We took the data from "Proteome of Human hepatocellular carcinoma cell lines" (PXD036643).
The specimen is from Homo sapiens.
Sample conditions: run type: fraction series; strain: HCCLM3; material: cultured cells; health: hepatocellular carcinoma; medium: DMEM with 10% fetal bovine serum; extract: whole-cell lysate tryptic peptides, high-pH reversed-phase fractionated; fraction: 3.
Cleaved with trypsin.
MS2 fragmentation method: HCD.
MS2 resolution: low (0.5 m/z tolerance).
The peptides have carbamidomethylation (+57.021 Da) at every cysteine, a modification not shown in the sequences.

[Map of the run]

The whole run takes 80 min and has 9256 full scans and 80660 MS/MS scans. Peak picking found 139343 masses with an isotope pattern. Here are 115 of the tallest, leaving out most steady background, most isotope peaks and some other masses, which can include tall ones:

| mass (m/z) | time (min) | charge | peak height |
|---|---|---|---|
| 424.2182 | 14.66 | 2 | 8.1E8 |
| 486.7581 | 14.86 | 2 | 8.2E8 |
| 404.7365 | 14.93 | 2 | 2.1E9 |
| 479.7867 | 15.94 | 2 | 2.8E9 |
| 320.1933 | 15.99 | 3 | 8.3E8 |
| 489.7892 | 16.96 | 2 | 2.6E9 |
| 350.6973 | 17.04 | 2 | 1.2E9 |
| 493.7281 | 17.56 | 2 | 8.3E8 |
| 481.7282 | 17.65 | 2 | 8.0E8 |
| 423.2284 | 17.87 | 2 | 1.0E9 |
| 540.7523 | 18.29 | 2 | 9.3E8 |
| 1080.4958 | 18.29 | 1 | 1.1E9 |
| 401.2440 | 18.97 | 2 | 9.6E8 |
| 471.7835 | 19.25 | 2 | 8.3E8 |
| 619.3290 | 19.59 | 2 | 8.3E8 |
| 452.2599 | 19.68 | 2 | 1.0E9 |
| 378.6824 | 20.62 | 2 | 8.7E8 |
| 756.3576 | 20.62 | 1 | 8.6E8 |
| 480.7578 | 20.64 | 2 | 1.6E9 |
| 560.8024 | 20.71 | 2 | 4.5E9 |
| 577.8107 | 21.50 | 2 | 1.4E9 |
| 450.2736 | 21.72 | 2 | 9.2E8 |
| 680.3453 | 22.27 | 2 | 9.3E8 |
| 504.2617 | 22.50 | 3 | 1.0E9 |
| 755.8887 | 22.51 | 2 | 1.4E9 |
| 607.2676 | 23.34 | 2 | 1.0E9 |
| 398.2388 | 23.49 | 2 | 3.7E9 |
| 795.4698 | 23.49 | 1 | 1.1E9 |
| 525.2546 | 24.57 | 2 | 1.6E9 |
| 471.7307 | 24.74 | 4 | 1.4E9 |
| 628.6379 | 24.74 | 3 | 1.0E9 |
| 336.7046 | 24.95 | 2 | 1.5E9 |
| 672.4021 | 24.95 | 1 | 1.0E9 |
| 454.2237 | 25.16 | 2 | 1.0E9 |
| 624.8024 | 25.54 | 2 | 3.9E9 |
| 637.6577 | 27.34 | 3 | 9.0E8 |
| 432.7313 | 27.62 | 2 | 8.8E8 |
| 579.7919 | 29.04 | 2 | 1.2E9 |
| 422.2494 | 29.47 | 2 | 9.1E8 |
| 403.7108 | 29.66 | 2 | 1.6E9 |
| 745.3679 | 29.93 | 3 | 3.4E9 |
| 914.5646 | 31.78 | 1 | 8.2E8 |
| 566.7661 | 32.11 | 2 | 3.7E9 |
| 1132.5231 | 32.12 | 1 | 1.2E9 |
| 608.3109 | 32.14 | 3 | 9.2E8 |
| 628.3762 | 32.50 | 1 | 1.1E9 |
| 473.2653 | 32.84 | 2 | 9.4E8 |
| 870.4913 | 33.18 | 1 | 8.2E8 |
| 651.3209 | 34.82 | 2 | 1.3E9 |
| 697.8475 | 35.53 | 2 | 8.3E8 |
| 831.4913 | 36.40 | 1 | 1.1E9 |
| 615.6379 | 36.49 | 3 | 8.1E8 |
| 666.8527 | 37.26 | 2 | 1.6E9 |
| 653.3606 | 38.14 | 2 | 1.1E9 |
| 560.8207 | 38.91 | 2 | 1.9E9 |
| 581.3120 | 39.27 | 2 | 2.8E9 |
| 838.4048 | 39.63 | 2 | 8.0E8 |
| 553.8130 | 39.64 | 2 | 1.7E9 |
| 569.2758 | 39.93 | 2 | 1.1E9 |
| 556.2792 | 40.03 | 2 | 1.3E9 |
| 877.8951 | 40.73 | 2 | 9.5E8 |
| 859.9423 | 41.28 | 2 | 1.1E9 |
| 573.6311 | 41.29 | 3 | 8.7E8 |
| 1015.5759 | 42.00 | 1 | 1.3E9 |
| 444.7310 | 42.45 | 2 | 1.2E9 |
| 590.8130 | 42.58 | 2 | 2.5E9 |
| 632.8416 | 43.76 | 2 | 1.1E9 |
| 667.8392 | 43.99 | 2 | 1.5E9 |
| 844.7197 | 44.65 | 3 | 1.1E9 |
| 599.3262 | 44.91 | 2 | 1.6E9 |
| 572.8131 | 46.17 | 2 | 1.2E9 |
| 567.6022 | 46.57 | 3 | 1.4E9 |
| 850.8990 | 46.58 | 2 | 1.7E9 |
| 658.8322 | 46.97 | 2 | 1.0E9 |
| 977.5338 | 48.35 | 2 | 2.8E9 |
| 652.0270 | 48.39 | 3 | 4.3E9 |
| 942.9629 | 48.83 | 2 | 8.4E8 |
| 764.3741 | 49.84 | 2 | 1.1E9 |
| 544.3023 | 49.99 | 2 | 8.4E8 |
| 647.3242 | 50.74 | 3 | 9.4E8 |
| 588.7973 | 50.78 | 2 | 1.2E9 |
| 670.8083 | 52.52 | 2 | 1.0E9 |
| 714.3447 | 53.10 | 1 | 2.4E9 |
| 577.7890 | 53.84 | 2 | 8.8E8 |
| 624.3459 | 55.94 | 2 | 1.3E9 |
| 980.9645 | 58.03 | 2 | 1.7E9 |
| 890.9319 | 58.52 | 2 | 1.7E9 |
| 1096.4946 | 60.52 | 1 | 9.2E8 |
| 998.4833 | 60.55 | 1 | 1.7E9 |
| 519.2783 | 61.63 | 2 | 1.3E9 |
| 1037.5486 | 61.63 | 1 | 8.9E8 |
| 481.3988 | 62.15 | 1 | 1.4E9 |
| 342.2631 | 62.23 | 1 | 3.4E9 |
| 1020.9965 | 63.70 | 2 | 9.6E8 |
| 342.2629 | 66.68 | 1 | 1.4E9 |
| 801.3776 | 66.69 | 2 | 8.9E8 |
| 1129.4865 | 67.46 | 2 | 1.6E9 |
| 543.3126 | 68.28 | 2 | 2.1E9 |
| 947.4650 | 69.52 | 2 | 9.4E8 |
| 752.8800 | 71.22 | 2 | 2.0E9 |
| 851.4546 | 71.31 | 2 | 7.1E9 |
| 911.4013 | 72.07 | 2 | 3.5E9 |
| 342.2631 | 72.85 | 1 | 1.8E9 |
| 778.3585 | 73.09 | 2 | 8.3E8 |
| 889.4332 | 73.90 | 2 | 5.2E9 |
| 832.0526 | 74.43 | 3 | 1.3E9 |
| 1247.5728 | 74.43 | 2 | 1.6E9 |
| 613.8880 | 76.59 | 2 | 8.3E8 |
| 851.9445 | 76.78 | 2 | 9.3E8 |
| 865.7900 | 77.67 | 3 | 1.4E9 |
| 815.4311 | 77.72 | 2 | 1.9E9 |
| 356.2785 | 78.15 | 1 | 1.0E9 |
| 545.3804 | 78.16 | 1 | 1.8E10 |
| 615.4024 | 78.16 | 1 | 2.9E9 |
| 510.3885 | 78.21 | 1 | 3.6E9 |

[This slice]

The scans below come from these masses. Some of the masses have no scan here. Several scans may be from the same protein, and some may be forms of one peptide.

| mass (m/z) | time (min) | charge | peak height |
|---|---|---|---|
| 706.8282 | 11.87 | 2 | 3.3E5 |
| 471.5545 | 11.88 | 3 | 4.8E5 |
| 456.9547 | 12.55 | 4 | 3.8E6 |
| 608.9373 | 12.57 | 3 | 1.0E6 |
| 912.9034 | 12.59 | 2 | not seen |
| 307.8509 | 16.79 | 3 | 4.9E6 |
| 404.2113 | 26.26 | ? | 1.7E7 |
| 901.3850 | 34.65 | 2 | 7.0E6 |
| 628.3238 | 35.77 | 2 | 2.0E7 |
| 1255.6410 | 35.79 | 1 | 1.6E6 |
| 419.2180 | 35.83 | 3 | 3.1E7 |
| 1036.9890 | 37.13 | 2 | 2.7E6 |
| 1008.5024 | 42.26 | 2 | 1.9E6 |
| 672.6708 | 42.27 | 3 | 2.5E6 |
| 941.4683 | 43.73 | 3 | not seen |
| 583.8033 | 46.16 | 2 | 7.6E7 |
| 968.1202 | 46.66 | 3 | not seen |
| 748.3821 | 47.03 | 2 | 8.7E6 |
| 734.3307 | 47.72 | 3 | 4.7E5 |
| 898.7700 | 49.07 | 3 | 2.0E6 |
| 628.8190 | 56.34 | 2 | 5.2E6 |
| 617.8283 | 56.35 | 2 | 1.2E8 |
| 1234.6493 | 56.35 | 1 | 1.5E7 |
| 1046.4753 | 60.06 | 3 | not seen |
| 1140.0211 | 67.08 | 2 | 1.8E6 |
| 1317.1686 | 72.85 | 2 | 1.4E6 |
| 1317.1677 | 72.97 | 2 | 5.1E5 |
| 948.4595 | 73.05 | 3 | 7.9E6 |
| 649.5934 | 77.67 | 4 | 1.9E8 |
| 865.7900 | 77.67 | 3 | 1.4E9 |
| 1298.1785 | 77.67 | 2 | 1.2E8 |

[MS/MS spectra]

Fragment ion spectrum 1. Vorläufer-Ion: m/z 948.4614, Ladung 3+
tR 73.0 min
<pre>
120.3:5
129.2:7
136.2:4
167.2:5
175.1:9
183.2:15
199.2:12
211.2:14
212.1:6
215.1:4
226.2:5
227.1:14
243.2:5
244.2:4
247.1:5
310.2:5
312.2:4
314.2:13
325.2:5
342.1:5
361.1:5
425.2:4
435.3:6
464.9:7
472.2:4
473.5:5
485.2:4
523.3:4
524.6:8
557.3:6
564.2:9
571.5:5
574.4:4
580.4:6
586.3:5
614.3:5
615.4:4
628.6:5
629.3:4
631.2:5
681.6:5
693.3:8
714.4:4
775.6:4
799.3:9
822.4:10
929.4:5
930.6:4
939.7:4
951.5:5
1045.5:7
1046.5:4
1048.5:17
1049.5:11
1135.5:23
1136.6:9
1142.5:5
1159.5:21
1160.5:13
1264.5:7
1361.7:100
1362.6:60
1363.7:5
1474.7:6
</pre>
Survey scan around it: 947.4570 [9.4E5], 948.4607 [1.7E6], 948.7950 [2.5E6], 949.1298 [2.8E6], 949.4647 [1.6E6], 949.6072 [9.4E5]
Peak identities:
175.1 → y1
314.2 → b3-H2O
435.3 → y3
523.3 → b10 2+
524.6 → y8 2+
564.2 → y4
580.4 → b11 2+
614.3 → b6-NH3
631.2 → b6
693.3 → y5
799.3 → b8
822.4 → y6
929.4 → b9-NH3
951.5 → y7
1045.5 → b10
1046.5 → b10 iso1
1048.5 → y8
1049.5 → y8 iso1
1135.5 → y9
1136.6 → y9 iso1
1142.5 → b11-NH3
1159.5 → b11
1160.5 → b11 iso1
1264.5 → y10
1361.7 → y11
1362.6 → y11 iso1
1474.7 → y12
Leading candidate: DSENKGPAFVNPLIPESPEEEELFR
Confidence: 99%
Close rivals: n/a

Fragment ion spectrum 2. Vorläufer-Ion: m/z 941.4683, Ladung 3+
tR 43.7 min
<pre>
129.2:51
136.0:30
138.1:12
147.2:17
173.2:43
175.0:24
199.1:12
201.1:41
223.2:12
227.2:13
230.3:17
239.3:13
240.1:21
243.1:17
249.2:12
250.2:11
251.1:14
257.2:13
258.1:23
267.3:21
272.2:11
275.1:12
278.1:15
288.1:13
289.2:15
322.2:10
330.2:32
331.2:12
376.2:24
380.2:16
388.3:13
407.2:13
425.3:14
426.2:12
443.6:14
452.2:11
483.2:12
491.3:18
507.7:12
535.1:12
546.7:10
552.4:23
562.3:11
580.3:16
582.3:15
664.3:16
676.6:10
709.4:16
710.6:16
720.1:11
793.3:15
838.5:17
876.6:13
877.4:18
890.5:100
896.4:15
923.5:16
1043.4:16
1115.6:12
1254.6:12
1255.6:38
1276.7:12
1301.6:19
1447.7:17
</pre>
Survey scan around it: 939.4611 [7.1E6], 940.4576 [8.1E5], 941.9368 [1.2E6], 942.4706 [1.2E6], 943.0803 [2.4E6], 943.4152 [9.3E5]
Peak identities:
175.0 → y1
230.3 → a2
240.1 → b2-H2O
258.1 → b2
483.2 → b4
546.7 → y10 2+
664.3 → y6
793.3 → y7
890.5 → y8
923.5 → b8-H2O
1115.6 → b21 2+
1276.7 → y12
1447.7 → y14
Leading candidate: KEKPELSEPSHLNGPSSDPEAAFLSR
Confidence: 90%
Close rivals: n/a

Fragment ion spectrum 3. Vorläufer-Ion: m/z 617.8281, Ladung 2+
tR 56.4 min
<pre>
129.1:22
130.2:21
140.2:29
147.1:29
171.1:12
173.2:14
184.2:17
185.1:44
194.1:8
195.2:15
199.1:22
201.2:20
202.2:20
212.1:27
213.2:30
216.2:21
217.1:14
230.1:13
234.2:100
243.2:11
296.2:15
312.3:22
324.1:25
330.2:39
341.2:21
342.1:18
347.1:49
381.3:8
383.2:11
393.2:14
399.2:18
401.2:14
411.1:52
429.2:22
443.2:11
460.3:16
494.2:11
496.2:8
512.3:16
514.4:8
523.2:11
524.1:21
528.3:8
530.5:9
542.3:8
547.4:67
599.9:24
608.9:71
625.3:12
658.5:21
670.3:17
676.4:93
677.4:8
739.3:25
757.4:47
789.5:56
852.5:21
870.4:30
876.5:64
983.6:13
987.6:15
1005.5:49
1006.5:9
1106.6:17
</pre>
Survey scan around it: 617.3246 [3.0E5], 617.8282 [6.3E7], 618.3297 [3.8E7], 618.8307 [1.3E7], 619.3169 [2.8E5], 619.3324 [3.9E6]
Peak identities:
129.1 → y1-H2O
147.1 → y1
202.2 → a2
212.1 → b2-H2O
213.2 → b2-NH3
230.1 → b2
234.2 → y2
341.2 → b3-H2O
347.1 → y3
429.2 → b4-NH3
460.3 → y4
542.3 → b5-NH3
547.4 → y5
608.9 → prec-H2O 2+
670.3 → b6-H2O
676.4 → y6
677.4 → y6 iso1
757.4 → b7-H2O
789.5 → y7
870.4 → b8-H2O
876.5 → y8
983.6 → b9-H2O
1005.5 → y9
1006.5 → y9 iso1
1106.6 → y10
Leading candidate: QTESLESLLSK
Confidence: 99%
Close rivals: n/a

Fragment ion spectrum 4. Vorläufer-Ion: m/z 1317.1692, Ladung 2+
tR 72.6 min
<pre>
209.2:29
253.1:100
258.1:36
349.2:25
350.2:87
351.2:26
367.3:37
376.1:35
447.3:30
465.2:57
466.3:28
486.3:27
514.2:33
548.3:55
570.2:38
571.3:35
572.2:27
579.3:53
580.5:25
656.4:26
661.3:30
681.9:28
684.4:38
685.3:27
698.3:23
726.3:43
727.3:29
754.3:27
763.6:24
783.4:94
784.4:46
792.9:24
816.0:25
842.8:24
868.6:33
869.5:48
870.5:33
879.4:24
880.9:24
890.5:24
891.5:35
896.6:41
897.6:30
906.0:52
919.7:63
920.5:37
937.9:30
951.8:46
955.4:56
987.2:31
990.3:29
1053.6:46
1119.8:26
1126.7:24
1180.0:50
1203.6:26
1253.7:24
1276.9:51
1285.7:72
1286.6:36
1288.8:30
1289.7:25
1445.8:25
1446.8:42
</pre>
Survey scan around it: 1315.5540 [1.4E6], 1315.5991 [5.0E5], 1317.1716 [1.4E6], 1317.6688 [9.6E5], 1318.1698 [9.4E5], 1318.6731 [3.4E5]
Peak identities: no assignments
Leading candidate: no confident match

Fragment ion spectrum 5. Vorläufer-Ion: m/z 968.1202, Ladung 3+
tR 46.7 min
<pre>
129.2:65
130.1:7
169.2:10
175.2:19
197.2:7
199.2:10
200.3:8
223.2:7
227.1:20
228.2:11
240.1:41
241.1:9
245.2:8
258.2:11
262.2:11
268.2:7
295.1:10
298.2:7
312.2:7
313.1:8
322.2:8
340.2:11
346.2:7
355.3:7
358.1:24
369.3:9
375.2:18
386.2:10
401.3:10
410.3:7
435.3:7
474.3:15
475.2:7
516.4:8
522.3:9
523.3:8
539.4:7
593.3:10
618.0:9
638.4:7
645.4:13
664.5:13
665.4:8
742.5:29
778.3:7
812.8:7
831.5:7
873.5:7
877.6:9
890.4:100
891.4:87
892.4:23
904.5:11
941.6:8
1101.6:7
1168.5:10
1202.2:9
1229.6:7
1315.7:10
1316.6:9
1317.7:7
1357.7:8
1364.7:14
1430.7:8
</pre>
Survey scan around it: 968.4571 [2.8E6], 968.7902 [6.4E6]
Peak identities:
175.2 → y1
240.1 → b2-H2O
245.2 → y2-NH3
258.2 → b2
262.2 → y2
358.1 → y3-NH3 or a3
369.3 → b3-NH3
375.2 → y3
386.2 → b3
522.3 → y4
593.3 → y5
664.5 → y6
873.5 → y8-NH3
890.4 → y8
941.6 → b8
1315.7 → b25-H3PO4 2+ or y13-H2O
1357.7 → b12-H3PO4
1364.7 → b25 2+
1430.7 → y14-NH3
Leading candidate: KEKPELSEPS[Phospho]HLNGPSSDPEAAFLSR
Confidence: 40%
Close rivals: KEKPELS[Phospho]EPSHLNGPSSDPEAAFLSR, 35%; KEKPELSEPSHLNGPSS[Phospho]DPEAAFLSR, 10%; KEKPELSEPSHLNGPS[Phospho]SDPEAAFLSR, 10%

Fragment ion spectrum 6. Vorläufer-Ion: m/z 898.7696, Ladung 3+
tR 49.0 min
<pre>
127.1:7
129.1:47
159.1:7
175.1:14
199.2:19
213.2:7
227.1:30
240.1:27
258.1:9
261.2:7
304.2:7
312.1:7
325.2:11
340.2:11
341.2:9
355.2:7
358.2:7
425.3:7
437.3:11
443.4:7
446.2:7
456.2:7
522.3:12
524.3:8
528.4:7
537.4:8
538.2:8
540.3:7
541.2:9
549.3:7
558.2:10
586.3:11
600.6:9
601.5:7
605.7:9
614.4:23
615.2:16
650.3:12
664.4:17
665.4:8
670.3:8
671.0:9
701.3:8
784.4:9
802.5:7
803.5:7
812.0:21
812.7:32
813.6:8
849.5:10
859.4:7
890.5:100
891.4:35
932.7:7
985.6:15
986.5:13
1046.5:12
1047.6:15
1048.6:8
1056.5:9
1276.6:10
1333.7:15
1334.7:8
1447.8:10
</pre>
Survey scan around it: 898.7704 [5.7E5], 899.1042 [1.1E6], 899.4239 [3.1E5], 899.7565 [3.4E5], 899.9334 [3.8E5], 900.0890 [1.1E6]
Compared with scan 2, the neutral mass is about 128.10 Da lighter. The peaks in common include scan 2's y1, y6, y8, y12 and y14. Moved by the same mass: that scan's b4 to 355.2 (b3 here).
Peak identities:
175.1 → y1
240.1 → b2-H2O
258.1 → b2
355.2 → b3
358.2 → y3-NH3
522.3 → y4
664.4 → y6
665.4 → y6 iso1
671.0 → y19 3+
812.0 → b23 3+
849.5 → y16 2+
890.5 → y8
891.4 → y8 iso1
932.7 → y18-H2O 2+
1276.6 → y12
1333.7 → y13
1334.7 → y13 iso1
1447.8 → y14
Leading candidate: EKPELSEPSHLNGPSSDPEAAFLSR
Confidence: 98%
Close rivals: n/a

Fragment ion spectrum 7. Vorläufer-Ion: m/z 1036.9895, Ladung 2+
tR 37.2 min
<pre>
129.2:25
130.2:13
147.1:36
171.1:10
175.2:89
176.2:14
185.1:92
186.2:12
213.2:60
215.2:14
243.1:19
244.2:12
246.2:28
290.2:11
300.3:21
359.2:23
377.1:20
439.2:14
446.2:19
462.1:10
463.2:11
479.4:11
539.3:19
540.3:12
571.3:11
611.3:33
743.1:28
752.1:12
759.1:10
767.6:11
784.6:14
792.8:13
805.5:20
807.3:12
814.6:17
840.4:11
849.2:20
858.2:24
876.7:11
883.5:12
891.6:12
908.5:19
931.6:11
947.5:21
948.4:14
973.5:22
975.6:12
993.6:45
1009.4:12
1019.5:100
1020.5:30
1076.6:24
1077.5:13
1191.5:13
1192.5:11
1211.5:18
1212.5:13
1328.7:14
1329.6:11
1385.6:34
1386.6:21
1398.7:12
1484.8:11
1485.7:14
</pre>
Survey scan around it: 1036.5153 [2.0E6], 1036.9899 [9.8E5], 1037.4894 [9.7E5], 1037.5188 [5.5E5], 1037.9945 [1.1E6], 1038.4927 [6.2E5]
Peak identities: no assignments
Leading candidate: unassigned

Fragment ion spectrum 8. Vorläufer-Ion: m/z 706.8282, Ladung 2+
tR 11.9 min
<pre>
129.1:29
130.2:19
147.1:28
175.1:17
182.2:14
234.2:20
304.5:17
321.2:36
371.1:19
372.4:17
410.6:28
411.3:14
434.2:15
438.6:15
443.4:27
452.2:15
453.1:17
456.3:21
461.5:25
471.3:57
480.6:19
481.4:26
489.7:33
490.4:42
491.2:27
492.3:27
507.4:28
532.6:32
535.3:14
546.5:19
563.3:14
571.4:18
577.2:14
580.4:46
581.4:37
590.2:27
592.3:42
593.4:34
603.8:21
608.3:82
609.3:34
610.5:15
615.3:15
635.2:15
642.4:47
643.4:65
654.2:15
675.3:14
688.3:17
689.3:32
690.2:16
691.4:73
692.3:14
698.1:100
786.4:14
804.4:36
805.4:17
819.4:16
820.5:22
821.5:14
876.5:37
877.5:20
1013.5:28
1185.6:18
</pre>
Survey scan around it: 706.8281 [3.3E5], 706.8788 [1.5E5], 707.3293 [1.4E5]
Peak identities:
175.1 → y1
434.2 → y3
490.4 → b9 2+
507.4 → y8 2+
577.2 → b6-NH3 or y4-NH3
691.4 → y5
692.3 → y5 iso1
698.1 → prec-H2O 2+
819.4 → y6 or b8
876.5 → y7
877.5 → y7 iso1
1013.5 → y8
1185.6 → y10
Leading candidate: QVGDHGKPCVCR
Confidence: 99%
Close rivals: n/a

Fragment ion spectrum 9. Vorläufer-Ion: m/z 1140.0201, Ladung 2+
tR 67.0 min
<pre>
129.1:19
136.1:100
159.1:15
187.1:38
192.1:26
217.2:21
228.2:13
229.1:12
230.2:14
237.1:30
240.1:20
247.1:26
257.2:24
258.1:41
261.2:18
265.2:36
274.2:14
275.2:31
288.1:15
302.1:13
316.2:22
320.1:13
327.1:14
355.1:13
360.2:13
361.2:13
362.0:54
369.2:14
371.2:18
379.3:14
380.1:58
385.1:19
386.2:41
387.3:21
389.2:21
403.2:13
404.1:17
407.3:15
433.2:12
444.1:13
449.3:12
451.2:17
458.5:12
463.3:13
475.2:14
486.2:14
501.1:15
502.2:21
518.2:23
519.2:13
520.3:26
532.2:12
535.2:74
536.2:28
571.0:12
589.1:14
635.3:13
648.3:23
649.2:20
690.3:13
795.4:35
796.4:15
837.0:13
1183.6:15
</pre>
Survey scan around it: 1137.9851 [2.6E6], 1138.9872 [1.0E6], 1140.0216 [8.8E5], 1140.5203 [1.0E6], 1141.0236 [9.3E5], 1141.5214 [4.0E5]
Peak identities:
129.1 → y1-H2O
237.1 → a2
247.1 → b2-H2O
257.2 → y2-H2O
258.1 → y2-NH3
265.2 → b2
275.2 → y2
362.0 → b3-H2O
380.1 → b3
386.2 → y3-H2O
404.1 → y3
451.2 → a4
518.2 → y4-NH3
535.2 → y4
536.2 → y4 iso1
635.3 → b6-H2O
648.3 → y5
795.4 → y6 or b8
1183.6 → y10
Leading candidate: YTDVSSAADSVESTAFIMEQK
Confidence: 90%
Close rivals: n/a

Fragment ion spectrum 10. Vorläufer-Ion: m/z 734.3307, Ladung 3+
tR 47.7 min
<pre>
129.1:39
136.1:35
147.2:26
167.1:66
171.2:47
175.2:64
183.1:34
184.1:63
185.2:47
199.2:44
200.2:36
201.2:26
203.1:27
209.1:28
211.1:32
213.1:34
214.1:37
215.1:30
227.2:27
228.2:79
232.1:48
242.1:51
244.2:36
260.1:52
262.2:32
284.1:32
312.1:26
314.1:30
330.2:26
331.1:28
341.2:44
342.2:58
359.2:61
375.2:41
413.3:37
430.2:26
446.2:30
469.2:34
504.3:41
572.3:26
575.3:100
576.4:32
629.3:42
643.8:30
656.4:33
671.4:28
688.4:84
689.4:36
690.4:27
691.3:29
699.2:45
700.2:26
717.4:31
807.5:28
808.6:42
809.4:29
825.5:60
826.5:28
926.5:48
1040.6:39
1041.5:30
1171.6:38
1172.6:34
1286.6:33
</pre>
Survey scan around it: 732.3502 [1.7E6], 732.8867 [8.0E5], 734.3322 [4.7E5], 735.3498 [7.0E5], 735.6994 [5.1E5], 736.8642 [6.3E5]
Peak identities:
175.2 → y1
262.2 → y2
330.2 → a3
375.2 → y3
504.3 → y4
572.3 → b10-H2O 2+
575.3 → y5
576.4 → y5 iso1
629.3 → b11-H2O 2+
643.8 → y11 2+
671.4 → y6-NH3
688.4 → y6
689.4 → y6 iso1
807.5 → y7-H2O
825.5 → y7
826.5 → y7 iso1
926.5 → y8
1040.6 → y9
1041.5 → y9 iso1
1171.6 → y10
1172.6 → y10 iso1
1286.6 → y11
Leading candidate: [Gln->pyro-Glu]-QM[Oxidation]VQVSDQDMNTHLAEISR
Confidence: 90%
Close rivals: n/a

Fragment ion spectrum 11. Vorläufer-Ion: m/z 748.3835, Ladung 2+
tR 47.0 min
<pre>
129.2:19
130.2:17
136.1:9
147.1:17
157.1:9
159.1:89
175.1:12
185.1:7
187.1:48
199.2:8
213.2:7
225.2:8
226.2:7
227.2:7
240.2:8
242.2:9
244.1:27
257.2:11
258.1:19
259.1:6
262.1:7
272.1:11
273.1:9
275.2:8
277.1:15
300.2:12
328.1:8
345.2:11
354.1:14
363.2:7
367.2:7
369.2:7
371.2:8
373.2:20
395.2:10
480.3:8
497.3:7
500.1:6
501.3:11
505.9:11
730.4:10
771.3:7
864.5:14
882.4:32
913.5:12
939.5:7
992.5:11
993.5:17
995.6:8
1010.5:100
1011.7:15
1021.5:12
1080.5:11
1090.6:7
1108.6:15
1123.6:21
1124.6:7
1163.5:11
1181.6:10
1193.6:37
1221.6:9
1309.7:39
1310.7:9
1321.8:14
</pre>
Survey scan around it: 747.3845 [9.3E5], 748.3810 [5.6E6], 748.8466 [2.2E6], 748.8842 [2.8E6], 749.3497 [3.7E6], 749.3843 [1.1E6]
Peak identities:
147.1 → y1
159.1 → a2
187.1 → b2
244.1 → b3
257.2 → y2-H2O
258.1 → y2-NH3
275.2 → y2
345.2 → a4
371.2 → y3-NH3
373.2 → b4
505.9 → y9 2+
771.3 → b8
913.5 → y8
992.5 → y9-H2O
993.5 → y9-NH3 or a10
1010.5 → y9
1021.5 → b10
1080.5 → a11
1090.6 → b11-H2O
1108.6 → b11
1123.6 → y10
1124.6 → y10 iso1
1193.6 → a12
1221.6 → b12
1309.7 → y12
1310.7 → y12 iso1
Leading candidate: SVGELPSTVESLQK and a sodium ion in place of a proton (+21.982 Da), position not fixed by the fragments
Confidence: 90%
Close rivals: n/a

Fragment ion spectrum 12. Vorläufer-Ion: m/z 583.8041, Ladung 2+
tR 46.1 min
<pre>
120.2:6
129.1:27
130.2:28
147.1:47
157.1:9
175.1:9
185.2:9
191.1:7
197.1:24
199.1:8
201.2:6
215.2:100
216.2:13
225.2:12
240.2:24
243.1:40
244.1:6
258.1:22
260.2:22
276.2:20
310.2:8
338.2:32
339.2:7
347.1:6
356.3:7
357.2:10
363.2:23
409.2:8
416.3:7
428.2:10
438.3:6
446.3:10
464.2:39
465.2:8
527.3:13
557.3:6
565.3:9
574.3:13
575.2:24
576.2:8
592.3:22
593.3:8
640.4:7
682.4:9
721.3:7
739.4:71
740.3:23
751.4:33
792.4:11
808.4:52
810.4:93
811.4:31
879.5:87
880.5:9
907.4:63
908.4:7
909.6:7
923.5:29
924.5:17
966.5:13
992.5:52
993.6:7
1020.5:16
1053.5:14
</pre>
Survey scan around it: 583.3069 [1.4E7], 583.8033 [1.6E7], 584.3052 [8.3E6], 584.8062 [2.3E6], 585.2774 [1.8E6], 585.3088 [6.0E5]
Peak identities:
120.2 → imm F
129.1 → y1-H2O
147.1 → y1
215.2 → a2
225.2 → b2-H2O
243.1 → b2
258.1 → y2-H2O
276.2 → y2
338.2 → b3-H2O
356.3 → b3
363.2 → y3
409.2 → b4-H2O
446.3 → y4-H2O
464.2 → y4
465.2 → y4 iso1
557.3 → b5-NH3
592.3 → y5
593.3 → y5 iso1
721.3 → y6-H2O
739.4 → y6
740.3 → y6 iso1
792.4 → y7-H2O
810.4 → y7
811.4 → y7 iso1
923.5 → y8
924.5 → y8 iso1
Leading candidate: ELLAFQTSEK picked at isotope +1
Confidence: 90%
Close rivals: n/a

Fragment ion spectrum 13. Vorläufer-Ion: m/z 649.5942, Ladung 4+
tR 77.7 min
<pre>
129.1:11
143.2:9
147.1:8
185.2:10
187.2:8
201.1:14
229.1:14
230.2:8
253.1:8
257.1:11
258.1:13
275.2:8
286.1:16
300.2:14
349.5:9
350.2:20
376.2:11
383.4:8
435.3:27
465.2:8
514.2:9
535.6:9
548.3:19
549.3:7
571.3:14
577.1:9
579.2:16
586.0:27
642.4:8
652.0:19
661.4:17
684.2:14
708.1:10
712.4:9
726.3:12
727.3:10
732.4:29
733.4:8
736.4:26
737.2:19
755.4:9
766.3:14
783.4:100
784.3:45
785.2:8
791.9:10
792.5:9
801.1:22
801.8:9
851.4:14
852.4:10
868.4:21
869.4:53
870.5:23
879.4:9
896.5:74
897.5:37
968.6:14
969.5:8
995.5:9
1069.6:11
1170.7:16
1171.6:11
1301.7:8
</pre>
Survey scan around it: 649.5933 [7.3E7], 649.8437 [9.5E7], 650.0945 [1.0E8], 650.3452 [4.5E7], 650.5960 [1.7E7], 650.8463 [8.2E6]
Peak identities:
129.1 → y1-H2O
147.1 → y1
185.2 → a2
257.1 → y2-H2O
258.1 → y2-NH3
275.2 → y2
350.2 → b3
376.2 → y3
383.4 → b7-H2O 2+
435.3 → y8 2+
465.2 → b4
548.3 → y5
549.3 → y5 iso1
579.2 → b5
586.0 → y11 2+
642.4 → y12-H2O 2+
661.4 → y6
708.1 → y13 2+
726.3 → b6
732.4 → y7
733.4 → y7 iso1
736.4 → y14 2+
766.3 → b7-NH3
783.4 → b7
784.3 → b7 iso1
791.9 → y15-H2O 2+
801.1 → y15 2+
868.4 → a8
869.4 → y8
870.5 → y8 iso1
879.4 → b8-NH3
896.5 → b8
897.5 → b8 iso1
968.6 → y9
969.5 → y9 iso1
995.5 → b9
1069.6 → y10
1170.7 → y11
1171.6 → y11 iso1
1301.7 → y12
Leading candidate: VIHDNFGIVEGLMTTVHAITATQK
Confidence: 99%
Close rivals: n/a

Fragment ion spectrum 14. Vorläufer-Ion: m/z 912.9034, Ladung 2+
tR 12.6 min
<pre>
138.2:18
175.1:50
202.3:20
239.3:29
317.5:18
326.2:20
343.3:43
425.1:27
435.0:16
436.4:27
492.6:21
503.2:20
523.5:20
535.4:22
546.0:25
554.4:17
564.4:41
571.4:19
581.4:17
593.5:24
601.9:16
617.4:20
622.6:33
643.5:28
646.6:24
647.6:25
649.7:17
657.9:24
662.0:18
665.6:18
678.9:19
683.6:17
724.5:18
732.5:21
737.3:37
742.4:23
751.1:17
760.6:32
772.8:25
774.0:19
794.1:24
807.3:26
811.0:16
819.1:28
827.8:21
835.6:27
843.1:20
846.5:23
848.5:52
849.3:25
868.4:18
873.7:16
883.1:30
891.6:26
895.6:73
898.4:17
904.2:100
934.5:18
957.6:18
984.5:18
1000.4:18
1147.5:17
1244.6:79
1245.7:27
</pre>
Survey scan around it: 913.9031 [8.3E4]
Peak identities:
175.1 → y1
239.3 → b2
326.2 → y3-NH3
343.3 → y3
425.1 → b4
503.2 → y4
564.4 → b5-NH3
581.4 → b5
593.5 → b10 2+
737.3 → y6
794.1 → y13 2+
904.2 → prec-H2O 2+
984.5 → y8
1147.5 → y9
1244.6 → y10
1245.7 → y10 iso1
Leading candidate: HTGERPYSCPHCPAR
Confidence: 99%
Close rivals: n/a

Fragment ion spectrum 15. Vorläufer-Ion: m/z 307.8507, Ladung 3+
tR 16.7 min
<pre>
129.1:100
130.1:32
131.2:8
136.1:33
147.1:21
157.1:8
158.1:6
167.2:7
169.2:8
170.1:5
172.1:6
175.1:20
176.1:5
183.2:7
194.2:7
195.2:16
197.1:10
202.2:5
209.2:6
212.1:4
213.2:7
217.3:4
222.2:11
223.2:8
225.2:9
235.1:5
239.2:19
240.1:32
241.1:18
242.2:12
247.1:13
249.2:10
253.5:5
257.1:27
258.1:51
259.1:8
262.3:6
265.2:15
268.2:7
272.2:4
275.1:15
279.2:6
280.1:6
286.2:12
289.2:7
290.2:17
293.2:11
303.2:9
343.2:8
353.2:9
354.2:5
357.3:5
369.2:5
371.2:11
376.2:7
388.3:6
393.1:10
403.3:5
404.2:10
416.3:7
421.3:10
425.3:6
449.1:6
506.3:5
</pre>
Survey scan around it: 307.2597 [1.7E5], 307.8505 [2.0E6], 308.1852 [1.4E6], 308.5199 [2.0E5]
Peak identities:
129.1 → y1-H2O
136.1 → imm Y
147.1 → y1
225.2 → b2-NH3
257.1 → y2-H2O
275.1 → y2
343.2 → a3
353.2 → b3-H2O
371.2 → b3
Leading candidate: IKEYIQK
Confidence: 75%
Close rivals: n/a

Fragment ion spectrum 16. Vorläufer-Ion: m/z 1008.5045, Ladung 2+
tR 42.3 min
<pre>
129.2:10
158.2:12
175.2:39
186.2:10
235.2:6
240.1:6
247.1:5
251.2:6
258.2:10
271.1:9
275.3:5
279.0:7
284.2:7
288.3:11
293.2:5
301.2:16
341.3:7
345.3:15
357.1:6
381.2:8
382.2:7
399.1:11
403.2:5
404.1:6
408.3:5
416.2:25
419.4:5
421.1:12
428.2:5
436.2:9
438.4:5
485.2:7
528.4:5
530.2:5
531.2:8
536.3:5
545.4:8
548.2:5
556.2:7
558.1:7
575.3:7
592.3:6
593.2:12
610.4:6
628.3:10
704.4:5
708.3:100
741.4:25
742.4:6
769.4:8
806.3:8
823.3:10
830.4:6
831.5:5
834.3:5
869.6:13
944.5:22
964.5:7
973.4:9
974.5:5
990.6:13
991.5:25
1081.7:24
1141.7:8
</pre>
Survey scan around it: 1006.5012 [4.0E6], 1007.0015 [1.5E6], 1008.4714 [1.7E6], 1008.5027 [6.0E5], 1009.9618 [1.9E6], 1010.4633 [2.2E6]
Peak identities:
158.2 → y1-NH3
175.2 → y1
288.3 → y2
345.3 → y3
403.2 → b3-H2O
404.1 → b3-NH3
421.1 → b3
741.4 → y7
742.4 → y7 iso1
869.6 → y8
944.5 → y17 2+
1081.7 → y10
Leading candidate: QYEQISADPDKPLADGIR
Confidence: 98%
Close rivals: n/a

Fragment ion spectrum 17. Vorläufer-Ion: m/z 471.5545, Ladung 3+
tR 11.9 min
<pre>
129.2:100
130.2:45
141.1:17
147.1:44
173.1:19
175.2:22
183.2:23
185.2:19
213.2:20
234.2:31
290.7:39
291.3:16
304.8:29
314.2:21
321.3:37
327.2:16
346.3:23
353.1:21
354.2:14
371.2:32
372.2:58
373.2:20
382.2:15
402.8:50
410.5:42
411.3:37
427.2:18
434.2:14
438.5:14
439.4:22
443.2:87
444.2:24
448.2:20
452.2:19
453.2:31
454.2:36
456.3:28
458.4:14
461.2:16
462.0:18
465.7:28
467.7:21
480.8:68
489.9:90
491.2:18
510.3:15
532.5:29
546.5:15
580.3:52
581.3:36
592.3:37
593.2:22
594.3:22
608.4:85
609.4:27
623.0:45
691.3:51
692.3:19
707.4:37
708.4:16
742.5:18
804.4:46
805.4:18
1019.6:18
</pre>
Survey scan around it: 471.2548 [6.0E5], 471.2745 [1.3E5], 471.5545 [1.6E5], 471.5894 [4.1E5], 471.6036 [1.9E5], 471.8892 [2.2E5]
The same neutral mass as scan 8, in a different charge state and at about the same time. The peaks in common include scan 8's y1, y3 and y5.
Peak identities:
175.2 → y1
346.3 → y5 2+
382.2 → b4-H2O
410.5 → y6 2+ or b8 2+
434.2 → y3
465.7 → prec-H2O 3+
691.3 → y5
692.3 → y5 iso1
Leading candidate: QVGDHGKPCVCR
Confidence: 99%
Close rivals: n/a

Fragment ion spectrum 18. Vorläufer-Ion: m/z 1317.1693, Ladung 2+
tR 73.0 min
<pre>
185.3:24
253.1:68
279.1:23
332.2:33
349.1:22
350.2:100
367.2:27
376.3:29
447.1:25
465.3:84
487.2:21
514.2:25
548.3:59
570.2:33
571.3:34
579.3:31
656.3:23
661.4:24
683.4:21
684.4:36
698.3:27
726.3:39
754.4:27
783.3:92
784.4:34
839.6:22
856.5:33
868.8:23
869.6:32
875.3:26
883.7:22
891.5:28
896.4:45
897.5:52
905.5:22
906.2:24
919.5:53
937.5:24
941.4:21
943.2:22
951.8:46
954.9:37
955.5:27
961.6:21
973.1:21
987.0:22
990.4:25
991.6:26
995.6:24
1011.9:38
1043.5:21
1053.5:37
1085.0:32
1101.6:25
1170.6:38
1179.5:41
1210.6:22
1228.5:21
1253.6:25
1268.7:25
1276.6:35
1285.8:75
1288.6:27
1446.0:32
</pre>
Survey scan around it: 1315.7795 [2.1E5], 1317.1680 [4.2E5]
Peak identities: no assignments
Leading candidate: unidentified

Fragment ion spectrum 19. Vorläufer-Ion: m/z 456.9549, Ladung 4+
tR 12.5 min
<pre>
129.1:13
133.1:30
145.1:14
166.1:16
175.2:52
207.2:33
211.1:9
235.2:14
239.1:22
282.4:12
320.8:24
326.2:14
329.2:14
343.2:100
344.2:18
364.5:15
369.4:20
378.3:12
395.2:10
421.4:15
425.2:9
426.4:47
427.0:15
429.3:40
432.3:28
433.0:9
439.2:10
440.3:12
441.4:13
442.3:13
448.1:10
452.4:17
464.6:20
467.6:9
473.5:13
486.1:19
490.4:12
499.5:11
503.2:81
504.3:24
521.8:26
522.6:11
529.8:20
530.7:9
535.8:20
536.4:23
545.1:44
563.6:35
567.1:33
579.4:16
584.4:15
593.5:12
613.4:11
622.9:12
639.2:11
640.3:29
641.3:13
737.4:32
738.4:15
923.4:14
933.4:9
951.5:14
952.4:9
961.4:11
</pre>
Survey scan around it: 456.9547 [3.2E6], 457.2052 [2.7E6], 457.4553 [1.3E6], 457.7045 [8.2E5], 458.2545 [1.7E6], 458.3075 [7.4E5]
Same neutral mass as scan 14, in a different charge state and at about the same time. Recurring here: that scan's b2, b4, b10 2+, y1, y3, y4 and y6.
Peak identities:
175.2 → y1
211.1 → a2
239.1 → b2
320.8 → y5 2+
326.2 → y3-NH3
343.2 → y3
369.4 → y6 2+
421.4 → b7 2+
425.2 → b4
503.2 → y4
504.3 → y4 iso1
535.8 → b9-H2O 2+
545.1 → b9 2+
563.6 → y14 3+
584.4 → b10-H2O 2+
593.5 → b10 2+
622.9 → y10 2+
640.3 → y5
641.3 → y5 iso1
737.4 → y6
738.4 → y6 iso1
Leading candidate: HTGERPYSCPHCPAR
Confidence: 99%
Close rivals: n/a

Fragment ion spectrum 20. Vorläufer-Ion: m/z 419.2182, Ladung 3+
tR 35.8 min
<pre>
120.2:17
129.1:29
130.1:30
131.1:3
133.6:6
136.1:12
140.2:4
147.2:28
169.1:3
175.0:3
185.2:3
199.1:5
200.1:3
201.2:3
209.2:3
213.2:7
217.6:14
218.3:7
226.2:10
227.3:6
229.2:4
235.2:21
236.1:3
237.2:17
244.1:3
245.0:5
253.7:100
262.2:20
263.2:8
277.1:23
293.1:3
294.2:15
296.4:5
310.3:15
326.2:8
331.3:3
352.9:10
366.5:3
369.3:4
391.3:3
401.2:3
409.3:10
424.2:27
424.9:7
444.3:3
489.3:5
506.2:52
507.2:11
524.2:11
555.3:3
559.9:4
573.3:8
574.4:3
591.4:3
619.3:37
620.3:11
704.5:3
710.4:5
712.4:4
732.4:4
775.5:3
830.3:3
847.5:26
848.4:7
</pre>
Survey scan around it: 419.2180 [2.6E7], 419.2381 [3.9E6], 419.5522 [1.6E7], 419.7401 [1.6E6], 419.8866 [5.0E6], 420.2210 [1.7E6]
Peak identities:
120.2 → imm F
129.1 → y1-H2O
130.1 → y1-NH3
147.2 → y1
253.7 → b4 2+
262.2 → y2
294.2 → b2
310.3 → b5 2+ or y5-H2O 2+
409.3 → y3
424.2 → b7 2+ or y7-H2O 2+
506.2 → b4
524.2 → y4
555.3 → b9 2+
559.9 → y9 2+
619.3 → b5
620.3 → b5 iso1
732.4 → b6
847.5 → b7
Leading candidate: HRPDLIDFDK
Confidence: 99%
Close rivals: n/a

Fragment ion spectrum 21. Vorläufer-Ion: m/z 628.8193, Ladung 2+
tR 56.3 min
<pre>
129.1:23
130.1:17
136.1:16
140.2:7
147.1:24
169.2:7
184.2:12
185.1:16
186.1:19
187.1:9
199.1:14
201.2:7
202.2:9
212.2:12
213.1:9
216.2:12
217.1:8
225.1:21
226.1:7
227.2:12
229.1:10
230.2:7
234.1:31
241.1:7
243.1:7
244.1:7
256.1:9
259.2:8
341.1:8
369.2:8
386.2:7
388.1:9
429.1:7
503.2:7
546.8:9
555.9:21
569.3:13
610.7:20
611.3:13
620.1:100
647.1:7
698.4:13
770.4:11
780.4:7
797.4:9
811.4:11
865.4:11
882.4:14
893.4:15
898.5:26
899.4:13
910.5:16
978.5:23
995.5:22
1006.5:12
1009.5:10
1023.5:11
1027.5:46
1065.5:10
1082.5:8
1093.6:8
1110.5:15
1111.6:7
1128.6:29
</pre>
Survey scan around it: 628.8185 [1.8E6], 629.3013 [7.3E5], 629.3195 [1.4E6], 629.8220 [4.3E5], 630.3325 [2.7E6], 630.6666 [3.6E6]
Compared with scan 3, this peptide measures about 21.98 Da heavier. The peaks in common include scan 3's y1 and y2. Shifted by that mass: scan 3's y6 to 698.4, y7 to 811.4, y8 to 898.5, y9 to 1027.5, y10 to 1128.6.
Peak identities:
129.1 → y1-H2O
147.1 → y1
202.2 → a2
212.2 → b2-H2O
216.2 → y2-H2O
234.1 → y2
341.1 → b3-H2O
429.1 → b4-NH3
620.1 → prec-H2O 2+
698.4 → y6
780.4 → b7-NH3
797.4 → b7
811.4 → y7
882.4 → a8
893.4 → b8-NH3
898.5 → y8
899.4 → y8 iso1
910.5 → b8
995.5 → a9
1006.5 → b9-NH3
1009.5 → y9-H2O
1023.5 → b9
1027.5 → y9
1082.5 → a10
1093.6 → b10-NH3
1110.5 → b10
1128.6 → y10
Leading candidate: QTESLESLLSK, carrying a sodium ion in place of a proton (+21.982 Da) at an undetermined site
Confidence: 90%
Close rivals: n/a

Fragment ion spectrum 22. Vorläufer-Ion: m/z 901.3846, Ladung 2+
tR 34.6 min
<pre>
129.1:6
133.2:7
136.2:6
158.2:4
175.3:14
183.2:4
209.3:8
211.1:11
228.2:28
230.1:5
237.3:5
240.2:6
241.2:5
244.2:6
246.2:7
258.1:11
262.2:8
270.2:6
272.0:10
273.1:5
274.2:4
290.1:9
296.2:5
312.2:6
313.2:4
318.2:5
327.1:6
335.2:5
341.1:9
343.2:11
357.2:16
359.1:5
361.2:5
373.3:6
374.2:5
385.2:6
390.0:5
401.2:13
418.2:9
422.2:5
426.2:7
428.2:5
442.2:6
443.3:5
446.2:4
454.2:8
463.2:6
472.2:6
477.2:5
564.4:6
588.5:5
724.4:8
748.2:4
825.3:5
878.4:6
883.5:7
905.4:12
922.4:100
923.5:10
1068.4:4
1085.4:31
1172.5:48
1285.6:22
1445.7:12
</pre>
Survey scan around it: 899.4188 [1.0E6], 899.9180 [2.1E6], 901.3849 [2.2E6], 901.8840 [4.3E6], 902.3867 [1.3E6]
Peak identities:
136.2 → imm Y
158.2 → y1-NH3
175.3 → y1
211.1 → b2-NH3
228.2 → b2
318.2 → y2-NH3
335.2 → y2
357.2 → b3
446.2 → y3-NH3
463.2 → y3
564.4 → y4
724.4 → y5
825.3 → y6
905.4 → y7-NH3
922.4 → y7
923.5 → y7 iso1
1068.4 → y8-NH3
1085.4 → y8
1172.5 → y9
1285.6 → y10
1445.7 → y11
Leading candidate: VQECLSYPTCTQCR
Confidence: 99%
Close rivals: n/a

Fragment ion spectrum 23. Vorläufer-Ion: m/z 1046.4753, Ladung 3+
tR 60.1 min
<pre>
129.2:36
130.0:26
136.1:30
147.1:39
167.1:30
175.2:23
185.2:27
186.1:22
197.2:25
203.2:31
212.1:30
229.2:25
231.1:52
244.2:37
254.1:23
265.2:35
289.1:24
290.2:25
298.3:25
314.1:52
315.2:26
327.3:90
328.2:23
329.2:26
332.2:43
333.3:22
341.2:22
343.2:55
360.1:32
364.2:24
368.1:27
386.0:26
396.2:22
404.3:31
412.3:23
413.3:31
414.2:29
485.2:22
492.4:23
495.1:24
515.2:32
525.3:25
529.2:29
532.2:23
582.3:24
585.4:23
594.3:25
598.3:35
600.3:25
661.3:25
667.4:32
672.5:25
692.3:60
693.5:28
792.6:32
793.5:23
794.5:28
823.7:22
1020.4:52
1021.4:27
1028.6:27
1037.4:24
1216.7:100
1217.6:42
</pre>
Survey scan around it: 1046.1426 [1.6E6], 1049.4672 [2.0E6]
Peak identities:
129.2 → y1-H2O
136.1 → imm Y
147.1 → y1
231.1 → b2
332.2 → b3
404.3 → y4
495.1 → b4
532.2 → y5
594.3 → b5
692.3 → y6
693.5 → y6 iso1
794.5 → b7
1020.4 → y9
1216.7 → y11
1217.6 → y11 iso1
Leading candidate: TETYVEANMGLNPSSPNDPVTNICQAADK picked at isotope +1
Confidence: 85%
Close rivals: n/a

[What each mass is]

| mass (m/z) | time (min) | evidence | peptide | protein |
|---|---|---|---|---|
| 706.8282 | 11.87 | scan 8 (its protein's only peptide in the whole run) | QVGDHGKPCVCR | OAF (rests on one peptide) |
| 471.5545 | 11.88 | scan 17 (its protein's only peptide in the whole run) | QVGDHGKPCVCR | OAF (rests on one peptide) |
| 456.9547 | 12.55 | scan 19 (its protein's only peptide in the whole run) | HTGERPYSCPHCPAR | ZBTB7B (rests on one peptide) |
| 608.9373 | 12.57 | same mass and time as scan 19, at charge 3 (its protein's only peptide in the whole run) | HTGERPYSCPHCPAR | ZBTB7B (rests on one peptide) |
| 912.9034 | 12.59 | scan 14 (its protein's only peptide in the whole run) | HTGERPYSCPHCPAR | ZBTB7B (rests on one peptide) |
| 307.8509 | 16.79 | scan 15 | IKEYIQK (uncertain) | - |
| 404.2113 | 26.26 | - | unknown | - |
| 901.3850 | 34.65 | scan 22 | VQECLSYPTCTQCR | PLXNB2 |
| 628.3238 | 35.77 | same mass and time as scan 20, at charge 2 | HRPDLIDFDK | SPTBN1 (or a close relative) |
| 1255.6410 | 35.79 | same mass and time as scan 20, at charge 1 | HRPDLIDFDK | SPTBN1 (or a close relative) |
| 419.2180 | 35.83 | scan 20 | HRPDLIDFDK | SPTBN1 (or a close relative) |
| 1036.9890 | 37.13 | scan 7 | unknown | - |
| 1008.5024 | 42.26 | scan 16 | QYEQISADPDKPLADGIR | SUPT6H |
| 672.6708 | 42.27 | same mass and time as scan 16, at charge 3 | QYEQISADPDKPLADGIR | SUPT6H |
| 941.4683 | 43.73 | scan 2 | KEKPELSEPSHLNGPSSDPEAAFLSR | WNK1 |
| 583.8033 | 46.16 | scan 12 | ELLAFQTSEK picked at isotope +1 | USP9X (or a close relative) |
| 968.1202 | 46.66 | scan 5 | KEKPELSEPS[Phospho]HLNGPSSDPEAAFLSR (site uncertain) | WNK1 |
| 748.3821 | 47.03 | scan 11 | SVGELPSTVESLQK + a sodium ion in place of a proton (+21.982 Da) (site open) | CKAP4 |
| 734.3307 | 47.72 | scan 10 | [Gln->pyro-Glu]-QM[Oxidation]VQVSDQDMNTHLAEISR | PLXNB2 |
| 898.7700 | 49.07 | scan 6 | EKPELSEPSHLNGPSSDPEAAFLSR | WNK1 |
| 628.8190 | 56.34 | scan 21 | QTESLESLLSK + a sodium ion in place of a proton (+21.982 Da) (site open) | CKAP4 |
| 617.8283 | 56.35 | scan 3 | QTESLESLLSK | CKAP4 |
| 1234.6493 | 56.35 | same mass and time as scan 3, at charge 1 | QTESLESLLSK | CKAP4 |
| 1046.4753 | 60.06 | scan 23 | TETYVEANMGLNPSSPNDPVTNICQAADK picked at isotope +1 | RXRA |
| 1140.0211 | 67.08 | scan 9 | YTDVSSAADSVESTAFIMEQK | COBLL1 |
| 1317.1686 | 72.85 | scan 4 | unknown | - |
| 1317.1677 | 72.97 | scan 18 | unknown | - |
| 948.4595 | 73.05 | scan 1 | DSENKGPAFVNPLIPESPEEEELFR | ACOT9 |
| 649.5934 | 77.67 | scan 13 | VIHDNFGIVEGLMTTVHAITATQK | GAPDH |
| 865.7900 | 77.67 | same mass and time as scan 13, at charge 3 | VIHDNFGIVEGLMTTVHAITATQK | GAPDH |
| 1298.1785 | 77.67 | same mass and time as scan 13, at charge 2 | VIHDNFGIVEGLMTTVHAITATQK | GAPDH |

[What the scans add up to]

- Scans 2, 5 and 6: 2 peptides of Serine/threonine-protein kinase WNK1 (WNK1, Q9H4A3). These scans cover residues 1996-2021 of its 2382 residues.
- Scans 3, 11 and 21: 2 peptides of Cytoskeleton-associated protein 4 (CKAP4, Q07065). These scans cover residues 430-440 and 492-505 of its 602 residues.
- Scans 10 and 22: 2 peptides of Plexin-B2 (PLXNB2, O15031). These scans cover residues 466-479 and 1761-1779 of its 1838 residues.